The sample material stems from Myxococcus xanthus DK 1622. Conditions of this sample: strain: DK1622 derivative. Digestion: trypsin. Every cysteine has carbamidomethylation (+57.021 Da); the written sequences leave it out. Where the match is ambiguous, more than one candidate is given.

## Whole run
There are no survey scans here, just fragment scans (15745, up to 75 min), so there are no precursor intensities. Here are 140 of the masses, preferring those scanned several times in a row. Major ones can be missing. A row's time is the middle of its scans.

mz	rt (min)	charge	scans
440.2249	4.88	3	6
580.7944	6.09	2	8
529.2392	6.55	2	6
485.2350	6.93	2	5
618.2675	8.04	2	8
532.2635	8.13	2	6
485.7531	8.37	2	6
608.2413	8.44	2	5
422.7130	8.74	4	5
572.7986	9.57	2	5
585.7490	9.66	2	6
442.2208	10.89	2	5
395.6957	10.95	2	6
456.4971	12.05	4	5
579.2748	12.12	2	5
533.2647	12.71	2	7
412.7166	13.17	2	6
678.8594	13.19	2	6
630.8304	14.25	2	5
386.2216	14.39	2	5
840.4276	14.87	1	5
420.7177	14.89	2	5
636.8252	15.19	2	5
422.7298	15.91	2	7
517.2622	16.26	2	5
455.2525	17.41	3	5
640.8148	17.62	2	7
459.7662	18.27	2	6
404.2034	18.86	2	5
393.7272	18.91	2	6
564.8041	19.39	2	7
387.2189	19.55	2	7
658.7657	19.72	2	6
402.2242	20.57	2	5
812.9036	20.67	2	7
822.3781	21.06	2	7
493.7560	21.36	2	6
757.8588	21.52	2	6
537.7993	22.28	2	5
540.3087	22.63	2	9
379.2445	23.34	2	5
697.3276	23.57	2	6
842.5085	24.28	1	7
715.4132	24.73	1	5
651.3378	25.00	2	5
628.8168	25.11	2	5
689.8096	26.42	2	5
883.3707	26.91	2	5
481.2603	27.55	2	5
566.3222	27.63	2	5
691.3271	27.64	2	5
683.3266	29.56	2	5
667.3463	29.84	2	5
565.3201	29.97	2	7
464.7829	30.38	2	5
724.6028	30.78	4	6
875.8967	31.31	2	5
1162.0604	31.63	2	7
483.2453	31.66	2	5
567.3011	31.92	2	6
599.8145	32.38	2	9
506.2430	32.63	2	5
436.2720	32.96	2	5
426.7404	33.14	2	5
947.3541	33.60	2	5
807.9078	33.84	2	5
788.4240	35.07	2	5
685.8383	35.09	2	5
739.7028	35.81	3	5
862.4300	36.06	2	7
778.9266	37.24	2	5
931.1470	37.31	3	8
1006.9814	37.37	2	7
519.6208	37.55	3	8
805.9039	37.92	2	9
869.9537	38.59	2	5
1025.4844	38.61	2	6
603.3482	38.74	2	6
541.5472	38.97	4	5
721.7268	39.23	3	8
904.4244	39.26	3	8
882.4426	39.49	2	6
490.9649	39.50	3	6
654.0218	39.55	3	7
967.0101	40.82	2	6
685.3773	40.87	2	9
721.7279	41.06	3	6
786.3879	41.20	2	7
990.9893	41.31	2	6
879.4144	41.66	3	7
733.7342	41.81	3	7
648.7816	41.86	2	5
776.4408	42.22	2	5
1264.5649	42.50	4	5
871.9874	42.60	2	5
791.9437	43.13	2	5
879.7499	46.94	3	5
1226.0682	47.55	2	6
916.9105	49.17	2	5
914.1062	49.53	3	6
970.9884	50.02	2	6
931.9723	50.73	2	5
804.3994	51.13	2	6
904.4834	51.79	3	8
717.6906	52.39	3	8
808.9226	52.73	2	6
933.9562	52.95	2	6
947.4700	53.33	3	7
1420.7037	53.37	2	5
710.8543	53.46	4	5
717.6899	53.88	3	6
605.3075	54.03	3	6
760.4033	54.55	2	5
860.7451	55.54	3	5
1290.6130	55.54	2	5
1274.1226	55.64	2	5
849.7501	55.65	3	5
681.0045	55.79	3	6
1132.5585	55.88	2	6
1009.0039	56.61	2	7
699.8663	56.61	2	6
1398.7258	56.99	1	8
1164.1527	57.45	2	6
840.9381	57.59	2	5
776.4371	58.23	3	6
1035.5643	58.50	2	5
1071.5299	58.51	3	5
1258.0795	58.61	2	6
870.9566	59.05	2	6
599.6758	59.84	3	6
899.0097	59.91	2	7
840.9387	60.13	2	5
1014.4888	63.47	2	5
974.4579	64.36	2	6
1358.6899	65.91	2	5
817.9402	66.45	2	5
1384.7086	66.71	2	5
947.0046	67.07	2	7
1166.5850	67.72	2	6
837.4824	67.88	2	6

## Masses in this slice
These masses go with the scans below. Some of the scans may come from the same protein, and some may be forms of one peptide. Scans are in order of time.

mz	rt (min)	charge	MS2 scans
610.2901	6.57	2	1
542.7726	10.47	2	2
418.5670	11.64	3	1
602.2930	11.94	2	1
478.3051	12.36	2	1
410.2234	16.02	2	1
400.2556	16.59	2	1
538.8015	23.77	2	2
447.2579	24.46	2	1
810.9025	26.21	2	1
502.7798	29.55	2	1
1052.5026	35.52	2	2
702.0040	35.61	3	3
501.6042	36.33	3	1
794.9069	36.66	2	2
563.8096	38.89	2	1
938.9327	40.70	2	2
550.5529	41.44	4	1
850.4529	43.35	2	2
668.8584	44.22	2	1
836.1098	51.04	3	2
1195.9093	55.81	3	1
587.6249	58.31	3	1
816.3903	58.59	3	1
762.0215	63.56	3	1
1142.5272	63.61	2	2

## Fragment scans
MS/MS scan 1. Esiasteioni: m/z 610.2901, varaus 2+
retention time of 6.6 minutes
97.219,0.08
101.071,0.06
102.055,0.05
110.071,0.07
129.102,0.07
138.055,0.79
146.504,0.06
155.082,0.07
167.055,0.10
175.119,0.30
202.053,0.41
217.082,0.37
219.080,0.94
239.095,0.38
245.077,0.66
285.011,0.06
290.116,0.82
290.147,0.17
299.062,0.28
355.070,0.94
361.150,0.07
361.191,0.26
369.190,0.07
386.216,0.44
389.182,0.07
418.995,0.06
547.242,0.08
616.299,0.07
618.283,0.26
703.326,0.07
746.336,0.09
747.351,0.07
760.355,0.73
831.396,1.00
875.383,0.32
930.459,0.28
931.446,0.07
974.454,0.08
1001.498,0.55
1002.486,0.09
Peak identities:
175.12  y(1)
386.22  y(4)
616.30  y(6)
703.33  y(7)
760.36  y(8)
831.40  y(9)
930.46  y(10)
1001.50  y(11)
219.08  b(2)
290.12  b(3)
389.18  b(4)
369.19  y(4)-NH3
155.08  b(2)-CH4SO
361.19  a(4)
102.06  imm E
Top hit: AM(ox)AVAGSTEPGGR (confidence 99%)

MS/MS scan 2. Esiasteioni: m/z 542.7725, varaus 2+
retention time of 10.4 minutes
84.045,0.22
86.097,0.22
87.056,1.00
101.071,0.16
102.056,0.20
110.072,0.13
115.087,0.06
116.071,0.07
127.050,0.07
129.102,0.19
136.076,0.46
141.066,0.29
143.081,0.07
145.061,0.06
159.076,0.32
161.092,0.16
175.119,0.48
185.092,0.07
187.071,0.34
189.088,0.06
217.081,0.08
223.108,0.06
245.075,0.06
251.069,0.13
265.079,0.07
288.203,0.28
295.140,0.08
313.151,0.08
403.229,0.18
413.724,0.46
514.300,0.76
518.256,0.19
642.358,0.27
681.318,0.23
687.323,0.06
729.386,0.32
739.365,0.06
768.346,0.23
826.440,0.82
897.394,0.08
Peak identities:
175.12  y(1)
288.20  y(2)
514.30  y(4)
642.36  y(5)
729.39  y(6)
826.44  y(7)
413.72  y(7)++
145.06  b(2)
127.05  b(2)-H2O
185.09  internal-PS
295.14  internal-PSQ-H2O
313.15  internal-PSQ
84.05  imm E-H2O
86.10  imm L/I
87.06  imm N
101.07  imm Q
102.06  imm E
Top hit: GSNPSQPELR (confidence 99%)

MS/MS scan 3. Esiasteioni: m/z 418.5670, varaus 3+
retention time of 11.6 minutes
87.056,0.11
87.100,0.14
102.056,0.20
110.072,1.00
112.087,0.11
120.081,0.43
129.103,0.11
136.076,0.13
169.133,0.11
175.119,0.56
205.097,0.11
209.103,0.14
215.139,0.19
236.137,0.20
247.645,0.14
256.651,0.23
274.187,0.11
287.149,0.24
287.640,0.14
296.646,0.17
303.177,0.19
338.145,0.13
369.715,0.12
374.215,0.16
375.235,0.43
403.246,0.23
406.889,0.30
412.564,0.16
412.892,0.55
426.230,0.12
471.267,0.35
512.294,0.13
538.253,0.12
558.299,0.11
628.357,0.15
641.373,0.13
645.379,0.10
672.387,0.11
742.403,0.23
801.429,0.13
Peak identities:
175.12  y(1)
274.19  y(2)
375.24  y(3)
512.29  y(4)
256.65  y(4)++
426.23  y(8)++
403.25  b(3)
628.36  b(6)
742.40  b(7)
247.65  y(4)-H2O++
287.15  b(2)-NH3
412.56  precursor-H2O+++
412.89  precursor-NH3+++
87.06  imm N
110.07  imm H
112.09  imm R-NH3
120.08  imm F
Top hit: FRVPAGNHTVR (confidence 99%)

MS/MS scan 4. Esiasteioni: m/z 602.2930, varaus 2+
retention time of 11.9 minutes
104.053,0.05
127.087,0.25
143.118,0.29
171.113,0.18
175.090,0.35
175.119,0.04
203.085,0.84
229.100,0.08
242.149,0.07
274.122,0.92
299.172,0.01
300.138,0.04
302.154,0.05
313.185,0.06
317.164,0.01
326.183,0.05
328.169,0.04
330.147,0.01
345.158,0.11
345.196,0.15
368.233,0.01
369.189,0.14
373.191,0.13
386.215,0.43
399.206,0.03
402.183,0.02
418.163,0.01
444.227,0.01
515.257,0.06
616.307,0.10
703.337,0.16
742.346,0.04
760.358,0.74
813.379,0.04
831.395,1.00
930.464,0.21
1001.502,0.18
Relative to scan 1, the neutral mass is about 15.99 Da lighter. The peaks in common include scan 1's y(1), y(4), y(6), y(7), y(8), y(9), y(10) and y(11). Shifted by that mass: that scan's b(2) to 203.09, b(3) to 274.12, b(4) to 373.19.
Peak identities:
175.12  y(1)
386.22  y(4)
515.26  y(5)
616.31  y(6)
703.34  y(7)
760.36  y(8)
831.40  y(9)
930.46  y(10)
1001.50  y(11)
203.09  b(2)
274.12  b(3)
373.19  b(4)
444.23  b(5)
369.19  y(4)-NH3
742.35  y(8)-H2O
813.38  y(9)-H2O
175.09  a(2)
345.20  a(4)
143.12  internal-AV-CO
171.11  internal-AV
242.15  internal-AVA
299.17  internal-AVAG
302.15  internal-MAV
104.05  imm M
Top hit: AMAVAGSTEPGGR (confidence 99%)

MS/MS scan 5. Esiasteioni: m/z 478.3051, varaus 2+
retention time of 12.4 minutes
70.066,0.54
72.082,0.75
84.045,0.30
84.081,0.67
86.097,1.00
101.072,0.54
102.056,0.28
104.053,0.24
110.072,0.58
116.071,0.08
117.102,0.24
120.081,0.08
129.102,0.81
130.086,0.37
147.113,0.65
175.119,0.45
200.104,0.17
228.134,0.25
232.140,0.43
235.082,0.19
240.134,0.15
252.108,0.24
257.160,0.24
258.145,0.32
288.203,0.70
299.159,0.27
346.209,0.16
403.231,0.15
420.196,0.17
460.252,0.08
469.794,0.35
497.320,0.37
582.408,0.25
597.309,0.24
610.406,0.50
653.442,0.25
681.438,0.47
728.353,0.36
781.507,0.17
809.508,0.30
Peak identities:
147.11  y(1)
346.21  y(3)
497.32  b(5)
610.41  b(6)
681.44  b(7)
809.51  b(8)
129.10  y(1)-H2O
130.09  y(1)-NH3
257.16  y(2)-H2O
258.15  y(2)-NH3
582.41  a(6)
781.51  a(8)
469.79  precursor-NH3++
228.13  internal-VGA
72.08  imm V
84.05  imm Q-NH3
84.08  imm K-NH3
86.10  imm L/I
101.07  imm Q
Top hit: RVGALIAQK (confidence 98%)

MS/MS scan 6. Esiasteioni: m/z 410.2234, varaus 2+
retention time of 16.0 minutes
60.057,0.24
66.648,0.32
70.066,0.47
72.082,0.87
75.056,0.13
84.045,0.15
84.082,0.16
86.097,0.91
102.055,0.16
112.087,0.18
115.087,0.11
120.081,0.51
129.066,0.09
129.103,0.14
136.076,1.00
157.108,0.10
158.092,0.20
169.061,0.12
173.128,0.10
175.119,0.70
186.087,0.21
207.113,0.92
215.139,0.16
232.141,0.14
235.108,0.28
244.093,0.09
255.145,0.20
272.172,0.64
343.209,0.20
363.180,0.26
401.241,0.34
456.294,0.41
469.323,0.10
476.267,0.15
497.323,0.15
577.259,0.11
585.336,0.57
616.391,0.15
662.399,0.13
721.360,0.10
Peak identities:
175.12  y(1)
272.17  y(2)
343.21  y(3)
456.29  y(4)
585.34  y(5)
235.11  b(2)
157.11  y(1)-H2O
158.09  y(1)-NH3
255.15  y(2)-NH3
207.11  a(2)
70.07  imm P
84.05  imm E-H2O
86.10  imm L/I
102.06  imm E
112.09  imm R-NH3
136.08  imm Y
Top hit: AYEIAPR (confidence 99%)

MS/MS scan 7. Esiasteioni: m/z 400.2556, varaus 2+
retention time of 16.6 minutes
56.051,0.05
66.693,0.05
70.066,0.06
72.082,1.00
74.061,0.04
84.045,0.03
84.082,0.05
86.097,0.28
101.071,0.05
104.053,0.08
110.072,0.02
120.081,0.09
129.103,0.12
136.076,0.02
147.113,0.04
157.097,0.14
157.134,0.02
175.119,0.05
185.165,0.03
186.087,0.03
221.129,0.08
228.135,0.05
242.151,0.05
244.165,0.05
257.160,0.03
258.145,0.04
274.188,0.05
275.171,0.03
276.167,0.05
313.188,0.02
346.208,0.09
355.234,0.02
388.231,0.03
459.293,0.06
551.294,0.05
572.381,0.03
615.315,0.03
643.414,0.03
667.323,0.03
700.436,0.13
Peak identities:
147.11  y(1)
275.17  y(2)
346.21  y(3)
459.29  y(4)
572.38  y(5)
643.41  y(6)
700.44  y(7)
157.10  b(2)
228.14  b(3)
257.16  y(2)-H2O
258.15  y(2)-NH3
129.10  a(2)
242.15  internal-GAL
313.19  internal-IAQ
355.23  internal-GALI
72.08  imm V
84.05  imm Q-NH3
84.08  imm K-NH3
86.10  imm L/I
101.07  imm Q
Top hit: VGALIAQK (confidence 99%)

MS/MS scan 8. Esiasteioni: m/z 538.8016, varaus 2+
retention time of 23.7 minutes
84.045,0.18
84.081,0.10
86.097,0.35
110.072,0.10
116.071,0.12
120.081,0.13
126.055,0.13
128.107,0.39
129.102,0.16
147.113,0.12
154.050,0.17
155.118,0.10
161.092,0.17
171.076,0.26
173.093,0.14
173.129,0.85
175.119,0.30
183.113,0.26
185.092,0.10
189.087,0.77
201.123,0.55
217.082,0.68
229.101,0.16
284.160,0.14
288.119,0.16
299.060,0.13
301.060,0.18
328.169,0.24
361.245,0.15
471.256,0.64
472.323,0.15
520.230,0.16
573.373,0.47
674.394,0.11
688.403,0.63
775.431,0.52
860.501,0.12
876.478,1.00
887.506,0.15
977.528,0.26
Peak identities:
175.12  y(1)
472.32  y(4)
573.37  y(5)
688.40  y(6)
775.43  y(7)
876.48  y(8)
977.53  y(9)
201.12  b(2)
183.11  b(2)-H2O
284.16  b(3)-H2O
173.13  a(2)
161.09  internal-TS-CO
171.08  internal-TS-H2O
173.09  internal-TA
189.09  internal-TS
217.08  internal-DT
288.12  internal-DTA
86.10  imm L/I
Top hit: VTTSDTALLR (confidence 99%)

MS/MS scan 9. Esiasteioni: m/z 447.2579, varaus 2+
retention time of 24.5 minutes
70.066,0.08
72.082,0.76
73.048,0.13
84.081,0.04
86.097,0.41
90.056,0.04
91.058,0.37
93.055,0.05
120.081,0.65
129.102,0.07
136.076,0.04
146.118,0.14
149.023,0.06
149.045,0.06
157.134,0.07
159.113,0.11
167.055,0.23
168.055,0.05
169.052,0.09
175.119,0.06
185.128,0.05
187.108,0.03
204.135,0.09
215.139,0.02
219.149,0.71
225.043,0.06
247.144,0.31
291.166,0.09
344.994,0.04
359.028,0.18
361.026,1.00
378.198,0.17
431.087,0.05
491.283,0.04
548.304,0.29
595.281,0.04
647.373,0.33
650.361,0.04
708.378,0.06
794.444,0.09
Peak identities:
204.14  y(2)
291.17  y(3)
378.20  y(4)
491.28  y(5)
548.30  y(6)
647.37  y(7)
794.44  y(8)
247.14  b(2)
129.10  y(1)-H2O
187.11  y(2)-NH3
219.15  a(2)
72.08  imm V
84.08  imm K-NH3
86.10  imm L/I
120.08  imm F
Top hit: VFVGISSGK (confidence 99%)

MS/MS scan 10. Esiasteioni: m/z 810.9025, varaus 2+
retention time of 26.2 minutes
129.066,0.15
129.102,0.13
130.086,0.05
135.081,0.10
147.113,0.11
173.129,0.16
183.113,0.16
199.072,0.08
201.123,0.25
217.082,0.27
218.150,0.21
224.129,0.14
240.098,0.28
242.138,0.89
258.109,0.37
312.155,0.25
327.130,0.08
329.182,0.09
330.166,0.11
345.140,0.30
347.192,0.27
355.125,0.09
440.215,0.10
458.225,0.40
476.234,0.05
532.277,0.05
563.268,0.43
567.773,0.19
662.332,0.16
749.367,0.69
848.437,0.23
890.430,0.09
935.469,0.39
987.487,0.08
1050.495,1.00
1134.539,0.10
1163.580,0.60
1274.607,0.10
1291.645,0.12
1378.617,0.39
Peak identities:
147.11  y(1)
218.15  y(2)
347.19  y(3)
476.23  y(4)
563.27  y(5)
662.33  y(6)
749.37  y(7)
848.44  y(8)
935.47  y(9)
1050.50  y(10)
1163.58  y(11)
1291.65  y(12)
201.12  b(2)
330.17  b(3)
458.23  b(4)
1274.61  b(12)
129.10  y(1)-H2O
130.09  y(1)-NH3
329.18  y(3)-H2O
183.11  b(2)-H2O
312.16  b(3)-H2O
440.22  b(4)-H2O
173.13  a(2)
199.07  internal-SE-H2O
217.08  internal-SE
240.10  internal-EQ-H2O
258.11  internal-EQ
327.13  internal-SEQ-H2O
345.14  internal-SEQ
Top hit: LSEQIDSVSVSEEAK (confidence 99%)

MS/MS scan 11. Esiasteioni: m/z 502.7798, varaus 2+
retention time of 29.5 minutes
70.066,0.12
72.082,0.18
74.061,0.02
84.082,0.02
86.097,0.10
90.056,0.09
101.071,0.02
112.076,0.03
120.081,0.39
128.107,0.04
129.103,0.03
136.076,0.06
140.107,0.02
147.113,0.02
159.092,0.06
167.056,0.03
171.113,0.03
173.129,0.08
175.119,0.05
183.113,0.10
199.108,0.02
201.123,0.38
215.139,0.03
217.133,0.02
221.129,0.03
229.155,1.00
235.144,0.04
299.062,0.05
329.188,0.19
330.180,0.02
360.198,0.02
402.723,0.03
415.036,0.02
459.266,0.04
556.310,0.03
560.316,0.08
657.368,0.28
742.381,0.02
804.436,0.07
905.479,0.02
Peak identities:
175.12  y(1)
360.20  y(3)
459.27  y(4)
560.32  y(5)
657.37  y(6)
329.19  y(6)++
804.44  y(7)
402.72  y(7)++
905.48  y(8)
201.12  b(2)
183.11  b(2)-H2O
330.18  b(3)-H2O
742.38  b(7)-NH3
173.13  a(2)
171.11  internal-PT-CO
199.11  internal-PT
70.07  imm P
72.08  imm V
74.06  imm T
120.08  imm F
Top hit: VTFPTVNAR (confidence 99%)

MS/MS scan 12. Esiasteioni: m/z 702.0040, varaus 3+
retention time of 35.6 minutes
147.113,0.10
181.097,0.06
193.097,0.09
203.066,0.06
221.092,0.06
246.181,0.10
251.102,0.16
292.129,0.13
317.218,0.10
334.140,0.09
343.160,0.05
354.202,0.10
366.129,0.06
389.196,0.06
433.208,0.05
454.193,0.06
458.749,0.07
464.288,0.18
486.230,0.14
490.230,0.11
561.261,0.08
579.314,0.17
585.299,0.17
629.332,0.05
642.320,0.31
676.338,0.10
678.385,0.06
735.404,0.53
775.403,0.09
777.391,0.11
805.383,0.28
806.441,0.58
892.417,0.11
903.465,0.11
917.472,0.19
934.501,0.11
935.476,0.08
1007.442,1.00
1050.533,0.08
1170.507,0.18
Peak identities:
147.11  y(1)
246.18  y(2)
317.22  y(3)
464.29  y(4)
579.31  y(5)
678.39  y(6)
735.40  y(7)
806.44  y(8)
934.50  y(9)
486.23  b(4)
585.30  b(5)
642.32  b(6)
805.38  b(7)
892.42  b(8)
1007.44  b(9)
1170.51  b(10)
917.47  y(9)-NH3
458.75  y(9)-H2O++
777.39  a(7)
193.10  internal-GY-CO
203.07  internal-SD
221.09  internal-GY
251.10  internal-YS
292.13  internal-YQ
334.14  internal-DFA
343.16  internal-AGVD
366.13  internal-YSD
433.21  internal-VDFA
Top hit: AREEVGYSDYQAGVDFAVK (confidence 99%)

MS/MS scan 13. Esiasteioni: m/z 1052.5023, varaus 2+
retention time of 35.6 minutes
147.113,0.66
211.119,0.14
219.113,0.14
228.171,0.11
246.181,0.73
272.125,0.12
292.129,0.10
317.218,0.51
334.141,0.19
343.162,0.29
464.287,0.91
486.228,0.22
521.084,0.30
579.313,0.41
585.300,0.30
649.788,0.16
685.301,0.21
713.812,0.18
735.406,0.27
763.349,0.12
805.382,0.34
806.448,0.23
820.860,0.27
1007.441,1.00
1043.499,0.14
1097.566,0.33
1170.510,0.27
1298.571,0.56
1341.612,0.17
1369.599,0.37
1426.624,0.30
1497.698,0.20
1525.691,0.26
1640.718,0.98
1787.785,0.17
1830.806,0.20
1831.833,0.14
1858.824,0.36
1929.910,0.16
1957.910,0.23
Same neutral mass as scan 12, at another charge and at about the same time. The peaks in common include scan 12's b(10), y(1), y(2), y(3), y(4), y(5), y(7) and y(8).
Peak identities:
147.11  y(1)
246.18  y(2)
317.22  y(3)
464.29  y(4)
579.31  y(5)
735.41  y(7)
806.45  y(8)
1097.57  y(10)
486.23  b(4)
585.30  b(5)
805.38  b(7)
1007.44  b(9)
1170.51  b(10)
1298.57  b(11)
649.79  b(11)++
1369.60  b(12)
685.30  b(12)++
1426.62  b(13)
713.81  b(13)++
1525.69  b(14)
763.35  b(14)++
1640.72  b(15)
820.86  b(15)++
1787.79  b(16)
1858.82  b(17)
228.17  y(2)-H2O
211.12  b(2)-NH3
1341.61  a(12)
1497.70  a(14)
1043.50  precursor-H2O++
219.11  internal-FA
272.13  internal-GVD
292.13  internal-YQ
334.14  internal-DFA
343.16  internal-AGVD
Top hit: AREEVGYSDYQAGVDFAVK (confidence 99%)

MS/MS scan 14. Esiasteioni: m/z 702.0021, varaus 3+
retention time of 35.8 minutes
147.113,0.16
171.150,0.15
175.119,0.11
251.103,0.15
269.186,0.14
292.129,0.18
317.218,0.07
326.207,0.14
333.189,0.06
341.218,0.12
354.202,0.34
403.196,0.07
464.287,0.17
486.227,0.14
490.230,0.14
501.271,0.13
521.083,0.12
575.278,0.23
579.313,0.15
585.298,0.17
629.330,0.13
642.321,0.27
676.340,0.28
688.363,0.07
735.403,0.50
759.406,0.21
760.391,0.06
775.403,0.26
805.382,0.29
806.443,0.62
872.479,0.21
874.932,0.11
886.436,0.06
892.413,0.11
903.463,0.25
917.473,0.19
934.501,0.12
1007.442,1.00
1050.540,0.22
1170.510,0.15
Same neutral mass as scan 13, at another charge and at about the same time. Recurring here: that scan's b(9), b(10), y(1), y(3), y(4), y(5), y(7) and y(8).
Peak identities:
147.11  y(1)
317.22  y(3)
464.29  y(4)
579.31  y(5)
735.40  y(7)
806.44  y(8)
934.50  y(9)
486.23  b(4)
585.30  b(5)
642.32  b(6)
805.38  b(7)
403.20  b(7)++
892.41  b(8)
1007.44  b(9)
1170.51  b(10)
917.47  y(9)-NH3
251.10  internal-YS
292.13  internal-YQ
Top hit: AREEVGYSDYQAGVDFAVK (confidence 99%)

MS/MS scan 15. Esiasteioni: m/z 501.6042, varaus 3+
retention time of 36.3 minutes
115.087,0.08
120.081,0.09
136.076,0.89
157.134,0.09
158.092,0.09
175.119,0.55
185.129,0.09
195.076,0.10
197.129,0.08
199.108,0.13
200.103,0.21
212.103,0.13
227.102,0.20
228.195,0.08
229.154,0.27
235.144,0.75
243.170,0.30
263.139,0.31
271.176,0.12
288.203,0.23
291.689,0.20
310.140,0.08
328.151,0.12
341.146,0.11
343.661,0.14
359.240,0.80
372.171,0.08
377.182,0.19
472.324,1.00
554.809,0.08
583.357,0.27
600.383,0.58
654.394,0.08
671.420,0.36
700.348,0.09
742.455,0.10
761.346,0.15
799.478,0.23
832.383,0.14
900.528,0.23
Peak identities:
175.12  y(1)
288.20  y(2)
359.24  y(3)
472.32  y(4)
600.38  y(5)
671.42  y(6)
742.46  y(7)
799.48  y(8)
900.53  y(9)
263.14  b(2)
377.18  b(3)
761.35  b(7)
832.38  b(8)
158.09  y(1)-NH3
271.18  y(2)-NH3
583.36  y(5)-NH3
654.39  y(6)-NH3
554.81  y(11)-H2O++
235.14  a(2)
157.13  internal-LA-CO
185.13  internal-LA
199.11  internal-PE-CO
200.10  internal-AQ
212.10  internal-NP
227.10  internal-PE
310.14  internal-PET-H2O
328.15  internal-PET
341.15  internal-NPE
136.08  imm Y
Top hit: YVNPETGAAQLALR (confidence 99%)

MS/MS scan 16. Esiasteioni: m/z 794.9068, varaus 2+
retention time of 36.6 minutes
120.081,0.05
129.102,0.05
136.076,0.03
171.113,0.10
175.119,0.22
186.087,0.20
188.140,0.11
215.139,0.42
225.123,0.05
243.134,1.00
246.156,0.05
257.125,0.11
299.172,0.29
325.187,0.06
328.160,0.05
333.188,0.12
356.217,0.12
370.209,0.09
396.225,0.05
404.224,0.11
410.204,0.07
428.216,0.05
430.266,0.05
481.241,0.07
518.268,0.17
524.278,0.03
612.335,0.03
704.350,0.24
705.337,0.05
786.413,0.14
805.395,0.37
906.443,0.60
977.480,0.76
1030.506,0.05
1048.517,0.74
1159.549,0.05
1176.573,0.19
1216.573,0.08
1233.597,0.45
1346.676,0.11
Peak identities:
175.12  y(1)
246.16  y(2)
333.19  y(3)
404.22  y(4)
518.27  y(5)
704.35  y(6)
805.40  y(7)
906.44  y(8)
977.48  y(9)
1048.52  y(10)
1176.57  y(11)
1233.60  y(12)
1346.68  y(13)
243.13  b(2)
356.22  b(3)
612.34  b(6)
1030.51  y(10)-H2O
1159.55  y(11)-NH3
1216.57  y(12)-NH3
225.12  b(2)-H2O
215.14  a(2)
171.11  internal-LG
186.09  internal-GQ
257.13  internal-GQA
299.17  internal-LGQ
328.16  internal-GQAA
370.21  internal-LGQA
428.22  internal-ELGQ
Top hit: LELGQAATTWNASAR (confidence 99%)

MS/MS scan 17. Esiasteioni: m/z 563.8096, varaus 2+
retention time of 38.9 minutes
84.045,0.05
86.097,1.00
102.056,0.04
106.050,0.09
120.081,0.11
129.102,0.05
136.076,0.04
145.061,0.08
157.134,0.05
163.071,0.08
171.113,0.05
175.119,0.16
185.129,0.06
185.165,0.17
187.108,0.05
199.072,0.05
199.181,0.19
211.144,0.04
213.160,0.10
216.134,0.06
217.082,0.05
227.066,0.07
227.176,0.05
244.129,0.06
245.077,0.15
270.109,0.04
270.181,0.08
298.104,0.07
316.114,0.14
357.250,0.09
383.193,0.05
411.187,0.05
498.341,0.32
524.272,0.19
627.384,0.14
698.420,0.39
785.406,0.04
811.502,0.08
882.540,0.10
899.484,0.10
Peak identities:
175.12  y(1)
498.34  y(4)
627.38  y(5)
698.42  y(6)
811.50  y(7)
882.54  y(8)
245.08  b(2)
316.11  b(3)
227.07  b(2)-H2O
298.10  b(3)-H2O
411.19  b(4)-H2O
102.06  a(1)
217.08  a(2)
157.13  internal-AL-CO
185.13  internal-AL
199.18  internal-LL-CO
211.14  internal-PL
227.18  internal-LL
84.05  imm E-H2O
86.10  imm L/I
Top hit: EDALAEPLLR (confidence 99%)

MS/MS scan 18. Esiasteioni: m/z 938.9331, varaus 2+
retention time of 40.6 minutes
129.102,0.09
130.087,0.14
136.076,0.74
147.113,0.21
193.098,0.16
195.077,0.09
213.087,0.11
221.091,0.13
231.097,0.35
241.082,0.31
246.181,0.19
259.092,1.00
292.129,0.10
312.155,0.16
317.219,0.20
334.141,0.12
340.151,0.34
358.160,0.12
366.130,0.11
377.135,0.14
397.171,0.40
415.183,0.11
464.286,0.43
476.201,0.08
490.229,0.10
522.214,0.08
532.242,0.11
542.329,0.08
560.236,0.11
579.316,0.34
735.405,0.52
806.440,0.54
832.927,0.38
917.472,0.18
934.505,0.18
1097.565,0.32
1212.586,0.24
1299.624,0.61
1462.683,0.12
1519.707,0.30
Relative to scan 14, this peptide measures about 227.13 Da lighter. Shared peaks include scan 14's y(1), y(3), y(4), y(5), y(7), y(8) and y(9). Shifted by that mass: that scan's b(4) to 259.09 (b(2) here), b(5) to 358.16 (b(3) here), b(6) to 415.18 (b(4) here).
Peak identities:
147.11  y(1)
246.18  y(2)
317.22  y(3)
464.29  y(4)
579.32  y(5)
735.41  y(7)
806.44  y(8)
934.51  y(9)
1097.57  y(10)
1212.59  y(11)
1299.62  y(12)
1462.68  y(13)
1519.71  y(14)
259.09  b(2)
358.16  b(3)
415.18  b(4)
129.10  y(1)-H2O
130.09  y(1)-NH3
917.47  y(9)-NH3
241.08  b(2)-H2O
340.15  b(3)-H2O
397.17  b(4)-H2O
560.24  b(5)-H2O
231.10  a(2)
193.10  internal-GY-CO
221.09  internal-GY
292.13  internal-YQ
334.14  internal-DFA
366.13  internal-YSD
136.08  imm Y
Top hit: EEVGYSDYQAGVDFAVK (confidence 99%)

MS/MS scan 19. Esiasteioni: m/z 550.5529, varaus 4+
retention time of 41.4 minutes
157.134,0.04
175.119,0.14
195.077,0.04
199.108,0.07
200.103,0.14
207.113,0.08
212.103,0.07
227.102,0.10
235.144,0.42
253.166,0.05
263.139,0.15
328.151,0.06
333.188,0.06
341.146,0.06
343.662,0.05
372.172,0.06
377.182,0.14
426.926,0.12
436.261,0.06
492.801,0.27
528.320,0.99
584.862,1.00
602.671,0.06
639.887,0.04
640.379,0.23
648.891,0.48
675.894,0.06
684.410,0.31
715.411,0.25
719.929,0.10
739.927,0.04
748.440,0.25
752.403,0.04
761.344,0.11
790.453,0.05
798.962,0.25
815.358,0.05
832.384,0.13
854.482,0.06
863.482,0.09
Compared with scan 15, this peptide measures about 696.39 Da heavier. The peaks in common include scan 15's b(2), b(3), b(7), b(8) and y(1).
Peak identities:
175.12  y(1)
333.19  y(3)
715.41  y(7)
436.26  y(8)++
492.80  y(9)++
528.32  y(10)++
584.86  y(11)++
648.89  y(12)++
684.41  y(13)++
719.93  y(14)++
748.44  y(15)++
798.96  y(16)++
863.48  y(17)++
263.14  b(2)
377.18  b(3)
761.34  b(7)
832.38  b(8)
854.48  y(8)-NH3
639.89  y(12)-H2O++
640.38  y(12)-NH3++
675.89  y(13)-NH3++
739.93  y(15)-NH3++
790.45  y(16)-NH3++
815.36  b(8)-NH3
235.14  a(2)
199.11  internal-PE-CO
200.10  internal-AQ
212.10  internal-NP
227.10  internal-PE
328.15  internal-PET
341.15  internal-NPE
Top hit: YVNPETGAAQLALRPATLASR (confidence 99%)

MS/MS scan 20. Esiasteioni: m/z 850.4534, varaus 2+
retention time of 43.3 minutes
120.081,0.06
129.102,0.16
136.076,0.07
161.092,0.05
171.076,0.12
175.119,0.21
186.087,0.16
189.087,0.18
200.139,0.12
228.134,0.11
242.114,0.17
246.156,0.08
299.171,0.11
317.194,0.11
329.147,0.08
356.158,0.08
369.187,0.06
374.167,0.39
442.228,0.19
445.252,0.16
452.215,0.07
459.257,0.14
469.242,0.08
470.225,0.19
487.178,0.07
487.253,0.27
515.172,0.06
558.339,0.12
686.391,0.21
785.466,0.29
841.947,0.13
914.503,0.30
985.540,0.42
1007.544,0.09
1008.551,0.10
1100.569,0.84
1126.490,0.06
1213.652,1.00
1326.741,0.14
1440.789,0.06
Peak identities:
175.12  y(1)
246.16  y(2)
317.19  y(3)
445.25  y(4)
558.34  y(5)
686.39  y(6)
785.47  y(7)
914.50  y(8)
985.54  y(9)
1100.57  y(10)
1213.65  y(11)
1326.74  y(12)
1440.79  y(13)
189.09  b(2)
374.17  b(4)
487.25  b(5)
171.08  b(2)-H2O
242.11  b(3)-H2O
356.16  b(4)-H2O
469.24  b(5)-H2O
470.23  b(5)-NH3
161.09  a(2)
459.26  a(5)
841.95  precursor-NH3++
186.09  internal-AN
200.14  internal-NI-CO
228.13  internal-NI
299.17  internal-ANI
Top hit: STANILDAEVQIQAAR (confidence 99%)

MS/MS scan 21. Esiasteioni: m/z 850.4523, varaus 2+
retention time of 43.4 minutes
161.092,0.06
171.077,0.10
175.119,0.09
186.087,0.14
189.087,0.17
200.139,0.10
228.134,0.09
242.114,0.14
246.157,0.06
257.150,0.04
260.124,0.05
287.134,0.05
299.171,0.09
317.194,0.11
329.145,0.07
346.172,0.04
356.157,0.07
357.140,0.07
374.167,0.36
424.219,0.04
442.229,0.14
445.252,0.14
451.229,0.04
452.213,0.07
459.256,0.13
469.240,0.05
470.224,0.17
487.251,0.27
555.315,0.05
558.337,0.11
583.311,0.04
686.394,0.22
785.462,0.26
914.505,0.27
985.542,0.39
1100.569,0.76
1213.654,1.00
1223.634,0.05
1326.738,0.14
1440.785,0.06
Same precursor as scan 20 and at about the same time. Recurring here: scan 20's y(6), y(7), y(8), y(9), y(10), y(11), y(12) and y(13).
Peak identities:
175.12  y(1)
246.16  y(2)
317.19  y(3)
445.25  y(4)
558.34  y(5)
686.39  y(6)
785.46  y(7)
914.51  y(8)
985.54  y(9)
1100.57  y(10)
1213.65  y(11)
1326.74  y(12)
1440.79  y(13)
189.09  b(2)
260.12  b(3)
374.17  b(4)
487.25  b(5)
171.08  b(2)-H2O
242.11  b(3)-H2O
356.16  b(4)-H2O
357.14  b(4)-NH3
469.24  b(5)-H2O
470.22  b(5)-NH3
583.31  b(6)-NH3
161.09  a(2)
346.17  a(4)
459.26  a(5)
186.09  internal-AN
200.14  internal-NI-CO
228.13  internal-NI
287.13  internal-TAN
299.17  internal-ANI
Top hit: STANILDAEVQIQAAR (confidence 99%)

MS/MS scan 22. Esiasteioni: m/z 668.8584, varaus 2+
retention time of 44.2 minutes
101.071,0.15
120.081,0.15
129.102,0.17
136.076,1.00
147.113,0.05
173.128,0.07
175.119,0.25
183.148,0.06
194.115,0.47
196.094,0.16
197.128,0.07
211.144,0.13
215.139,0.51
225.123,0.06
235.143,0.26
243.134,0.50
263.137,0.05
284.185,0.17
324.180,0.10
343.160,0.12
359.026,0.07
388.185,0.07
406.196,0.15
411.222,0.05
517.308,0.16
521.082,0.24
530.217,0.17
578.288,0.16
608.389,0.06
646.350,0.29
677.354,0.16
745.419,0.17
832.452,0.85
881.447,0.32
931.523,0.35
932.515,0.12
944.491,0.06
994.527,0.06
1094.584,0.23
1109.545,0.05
Peak identities:
175.12  y(1)
517.31  y(5)
646.35  y(6)
745.42  y(7)
832.45  y(8)
931.52  y(9)
1094.58  y(10)
243.13  b(2)
406.20  b(3)
225.12  b(2)-H2O
388.19  b(3)-H2O
215.14  a(2)
235.14  internal-YV-CO
263.14  internal-YV
136.08  imm Y
Top hit: ELYVSVESLAAR (confidence 99%)

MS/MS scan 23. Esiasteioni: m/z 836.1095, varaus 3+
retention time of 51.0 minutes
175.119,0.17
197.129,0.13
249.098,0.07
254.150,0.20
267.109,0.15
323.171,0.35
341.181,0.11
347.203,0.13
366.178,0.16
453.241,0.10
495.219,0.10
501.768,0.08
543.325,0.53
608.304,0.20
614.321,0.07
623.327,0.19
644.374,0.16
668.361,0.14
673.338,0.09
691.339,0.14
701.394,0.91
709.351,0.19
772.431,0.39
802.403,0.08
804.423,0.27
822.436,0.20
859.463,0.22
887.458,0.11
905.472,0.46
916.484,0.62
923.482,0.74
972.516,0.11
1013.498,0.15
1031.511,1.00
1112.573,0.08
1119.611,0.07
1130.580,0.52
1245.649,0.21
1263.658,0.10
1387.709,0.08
Peak identities:
175.12  y(1)
347.20  y(3)
543.33  y(5)
644.37  y(6)
701.39  y(7)
772.43  y(8)
859.46  y(9)
916.48  y(10)
1031.51  y(11)
1130.58  y(12)
1387.71  y(15)
267.11  b(2)
366.18  b(3)
495.22  b(4)
608.30  b(5)
709.35  b(6)
822.44  b(7)
923.48  b(8)
1119.61  b(10)
1263.66  b(12)
1013.50  y(11)-H2O
1112.57  y(12)-H2O
249.10  b(2)-H2O
691.34  b(6)-H2O
804.42  b(7)-H2O
905.47  b(8)-H2O
453.24  b(8)-H2O++
501.77  b(9)-H2O++
1245.65  b(12)-H2O
623.33  b(12)-H2O++
197.13  internal-PV
254.15  internal-PVG
341.18  internal-PVGS
Top hit: EHVELTLTPVGSLVDGSAGTPVTAR (confidence 99%)

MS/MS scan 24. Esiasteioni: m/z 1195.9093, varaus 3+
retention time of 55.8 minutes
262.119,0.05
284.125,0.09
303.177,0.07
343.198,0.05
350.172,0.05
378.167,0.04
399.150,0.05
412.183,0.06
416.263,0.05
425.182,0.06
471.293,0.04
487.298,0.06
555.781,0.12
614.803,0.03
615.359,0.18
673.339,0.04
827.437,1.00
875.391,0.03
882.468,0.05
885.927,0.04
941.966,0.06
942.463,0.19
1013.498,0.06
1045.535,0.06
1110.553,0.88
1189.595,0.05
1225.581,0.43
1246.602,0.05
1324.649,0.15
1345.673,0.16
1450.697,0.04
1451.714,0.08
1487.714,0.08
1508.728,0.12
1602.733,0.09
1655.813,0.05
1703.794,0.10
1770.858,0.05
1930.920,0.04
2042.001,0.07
Peak identities:
303.18  y(2)
416.26  y(3)
487.30  y(4)
615.36  y(5)
827.44  y(7)
942.46  y(8)
1013.50  y(9)
1110.55  y(10)
555.78  y(10)++
1225.58  y(11)
1324.65  y(12)
1487.71  y(13)
1602.73  y(14)
1703.79  y(15)
1930.92  y(17)
343.20  b(4)
471.29  b(5)
882.47  b(10)
1045.54  b(11)
1189.60  b(13)
1246.60  b(14)
1345.67  b(15)
673.34  b(15)++
1508.73  b(16)
1655.81  b(17)
941.97  b(19)++
614.80  b(14)-H2O++
262.12  internal-FN
284.13  internal-PEG
378.17  internal-DYV
399.15  internal-DPAD
412.18  internal-PDQA
425.18  internal-YFN
Top hit: LTGAKPEGGAYGSGVYFNLTDYVDPADPDQALQR (confidence 99%)

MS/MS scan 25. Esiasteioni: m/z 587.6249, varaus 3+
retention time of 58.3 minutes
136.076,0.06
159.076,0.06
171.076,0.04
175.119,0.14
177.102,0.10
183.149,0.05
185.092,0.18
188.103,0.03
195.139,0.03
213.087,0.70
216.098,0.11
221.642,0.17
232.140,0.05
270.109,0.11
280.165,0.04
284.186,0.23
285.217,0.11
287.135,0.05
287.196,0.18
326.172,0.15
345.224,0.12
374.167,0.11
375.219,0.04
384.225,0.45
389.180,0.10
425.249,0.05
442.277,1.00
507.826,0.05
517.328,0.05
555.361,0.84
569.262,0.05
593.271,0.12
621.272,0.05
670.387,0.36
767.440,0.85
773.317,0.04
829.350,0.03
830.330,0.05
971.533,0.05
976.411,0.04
Peak identities:
175.12  y(1)
232.14  y(2)
345.22  y(3)
442.28  y(4)
221.64  y(4)++
555.36  y(5)
670.39  y(6)
767.44  y(7)
384.23  y(7)++
971.53  y(9)
159.08  b(2)
374.17  b(4)
425.25  y(4)-NH3
375.22  y(7)-H2O++
773.32  b(8)-NH3
829.35  b(9)-H2O
830.33  b(9)-NH3
976.41  b(10)-H2O
185.09  internal-PD-CO
188.10  internal-TN-CO
213.09  internal-PD
216.10  internal-TN
270.11  internal-PDG
326.17  internal-PDL
Top hit: GTNTPDGFGFPDLPLGR (confidence 99%)

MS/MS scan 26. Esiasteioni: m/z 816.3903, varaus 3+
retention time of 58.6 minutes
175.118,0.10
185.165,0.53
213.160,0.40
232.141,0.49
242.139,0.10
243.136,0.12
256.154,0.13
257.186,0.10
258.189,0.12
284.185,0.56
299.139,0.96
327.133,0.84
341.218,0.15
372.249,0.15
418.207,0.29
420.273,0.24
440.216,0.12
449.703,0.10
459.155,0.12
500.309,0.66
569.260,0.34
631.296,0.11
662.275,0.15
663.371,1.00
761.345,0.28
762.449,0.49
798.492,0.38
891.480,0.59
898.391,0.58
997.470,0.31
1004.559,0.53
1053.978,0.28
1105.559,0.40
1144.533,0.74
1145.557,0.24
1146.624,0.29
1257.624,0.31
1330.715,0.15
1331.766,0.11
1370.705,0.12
Peak identities:
175.12  y(1)
232.14  y(2)
418.21  y(4)
662.28  y(6)
761.35  y(7)
898.39  y(8)
449.70  y(8)++
997.47  y(9)
1144.53  y(10)
1257.62  y(11)
1370.71  y(12)
1053.98  y(18)++
213.16  b(2)
341.22  b(3)
185.17  a(2)
459.16  internal-PMDD
Top hit: VLQPMDDDYLIFVHVEDADGR (confidence 99%)

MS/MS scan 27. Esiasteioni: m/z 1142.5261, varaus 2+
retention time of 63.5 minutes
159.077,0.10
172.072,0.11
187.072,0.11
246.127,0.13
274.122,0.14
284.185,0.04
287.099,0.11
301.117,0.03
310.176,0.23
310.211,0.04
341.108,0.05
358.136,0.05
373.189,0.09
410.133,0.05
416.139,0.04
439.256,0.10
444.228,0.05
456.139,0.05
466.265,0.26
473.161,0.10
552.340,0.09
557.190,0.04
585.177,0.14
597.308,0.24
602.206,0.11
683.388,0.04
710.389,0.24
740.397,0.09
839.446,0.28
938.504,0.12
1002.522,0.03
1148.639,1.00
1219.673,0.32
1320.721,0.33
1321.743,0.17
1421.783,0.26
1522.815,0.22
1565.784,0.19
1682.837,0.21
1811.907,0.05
Peak identities:
310.18  y(2)
466.27  y(4)
597.31  y(5)
710.39  y(6)
839.45  y(7)
938.50  y(8)
1148.64  y(10)
1219.67  y(11)
1320.72  y(12)
1421.78  y(13)
1522.82  y(14)
1682.84  y(15)
1811.91  y(16)
187.07  b(2)
301.12  b(3)
358.14  b(4)
473.16  b(5)
602.21  b(6)
341.11  b(4)-NH3
456.14  b(5)-NH3
585.18  b(6)-NH3
159.08  a(2)
172.07  internal-NG
287.10  internal-NGD
310.21  internal-PLV
416.14  internal-NGDE
439.26  internal-PLVE
552.34  internal-PLVEL
Top hit: DANGDECTTTAPLVELMGVYK (confidence 99%)

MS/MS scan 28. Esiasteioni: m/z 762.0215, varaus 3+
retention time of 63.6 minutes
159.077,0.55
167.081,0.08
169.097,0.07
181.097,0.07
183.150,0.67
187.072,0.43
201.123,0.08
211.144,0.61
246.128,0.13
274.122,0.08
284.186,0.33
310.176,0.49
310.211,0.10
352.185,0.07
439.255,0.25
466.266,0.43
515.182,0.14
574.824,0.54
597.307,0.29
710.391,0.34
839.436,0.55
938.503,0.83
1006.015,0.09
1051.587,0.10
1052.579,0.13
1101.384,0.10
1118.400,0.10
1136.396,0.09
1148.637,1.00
Same neutral mass as scan 27, in a different charge state and at about the same time. Shared peaks include that scan's b(2), y(2), y(4), y(5), y(6), y(7), y(8) and y(10).
Peak identities:
310.18  y(2)
466.27  y(4)
597.31  y(5)
710.39  y(6)
839.44  y(7)
938.50  y(8)
1051.59  y(9)
1148.64  y(10)
574.82  y(10)++
187.07  b(2)
1118.40  b(11)-H2O
159.08  a(2)
169.10  internal-AP
183.15  internal-PL-CO
211.14  internal-PL
310.21  internal-PLV
439.26  internal-PLVE
Top hit: DANGDECTTTAPLVELMGVYK (confidence 90%)

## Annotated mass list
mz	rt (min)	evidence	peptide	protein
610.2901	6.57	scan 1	AM(ox)AVAGSTEPGGR	Treponemal membrane protein B-like protein (Q1D1X7)
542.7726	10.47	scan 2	GSNPSQPELR	Iron-sulfur cluster-binding protein, Rieske family (Q1CYB2)
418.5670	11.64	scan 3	FRVPAGNHTVR	Lipoprotein (Q1D0K2)
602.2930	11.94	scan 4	AMAVAGSTEPGGR	Treponemal membrane protein B-like protein (Q1D1X7)
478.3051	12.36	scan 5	RVGALIAQK	rplR
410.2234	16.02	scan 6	AYEIAPR	Lipoprotein (Q1D0K2)
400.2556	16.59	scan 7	VGALIAQK	rplR
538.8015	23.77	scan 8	VTTSDTALLR	Outer membrane protein beta-barrel domain-containing protein (Q1D2J1)
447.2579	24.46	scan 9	VFVGISSGK	F5/8 type C domain protein (Q1DEW2)
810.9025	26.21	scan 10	LSEQIDSVSVSEEAK	Lipoprotein (Q1D0K2)
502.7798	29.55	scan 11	VTFPTVNAR	F5/8 type C domain protein (Q1DEW2)
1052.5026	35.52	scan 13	AREEVGYSDYQAGVDFAVK	Treponemal membrane protein B-like protein (Q1D1X7)
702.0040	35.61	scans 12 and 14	AREEVGYSDYQAGVDFAVK	Treponemal membrane protein B-like protein (Q1D1X7)
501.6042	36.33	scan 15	YVNPETGAAQLALR	mlpA
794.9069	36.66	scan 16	LELGQAATTWNASAR	Uncharacterized protein (Q1D9J1)
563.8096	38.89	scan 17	EDALAEPLLR	Lipoprotein (Q1D0K2)
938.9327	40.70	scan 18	EEVGYSDYQAGVDFAVK	Treponemal membrane protein B-like protein (Q1D1X7)
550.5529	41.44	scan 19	YVNPETGAAQLALRPATLASR	mlpA
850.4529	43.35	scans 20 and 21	STANILDAEVQIQAAR	Treponemal membrane protein B-like protein (Q1D1X7)
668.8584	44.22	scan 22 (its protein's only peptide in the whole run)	ELYVSVESLAAR	serS (rests on one peptide)
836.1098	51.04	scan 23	EHVELTLTPVGSLVDGSAGTPVTAR	Uncharacterized protein (Q1D9J1)
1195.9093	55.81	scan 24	LTGAKPEGGAYGSGVYFNLTDYVDPADPDQALQR	Uncharacterized protein (Q1D9J1)
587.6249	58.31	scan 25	GTNTPDGFGFPDLPLGR	Uncharacterized protein (Q1D9J1)
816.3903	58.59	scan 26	VLQPMDDDYLIFVHVEDADGR	Lipoprotein (Q1D0F2)
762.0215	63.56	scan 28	DANGDECTTTAPLVELMGVYK	mlpA
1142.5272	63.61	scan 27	DANGDECTTTAPLVELMGVYK	mlpA

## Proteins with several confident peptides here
- Scans 1, 4, 12, 13, 14, 18, 20 and 21: 4 peptides of Treponemal membrane protein B-like protein (MXAN_5193, Q1D1X7). These scans cover residues 22-37, 59-77 and 89-101 of its 105 residues.
- Scans 3, 6, 10 and 17: 4 peptides of Lipoprotein (MXAN_5683, Q1D0K2). These scans cover residues 98-112, 202-218 and 381-391 of its 418 residues.
- Scans 5 and 7: 2 peptides of Large ribosomal subunit protein uL18 (rplR, Q1D759). These scans cover residues 74-82 of its 118 residues.
- Scans 9 and 11: 2 peptides of F5/8 type C domain protein (MXAN_0542, Q1DEW2). These scans cover residues 116-124 and 131-139 of its 450 residues.
- Scans 15, 19, 27 and 28: 3 peptides of Putative lipoprotein MlpA (mlpA, P38371). These scans cover residues 51-92 of its 236 residues.
- Scans 16, 23, 24 and 25: 4 peptides of Uncharacterized protein (MXAN_2462, Q1D9J1). These scans cover residues 116-130 and 166-241 of its 293 residues.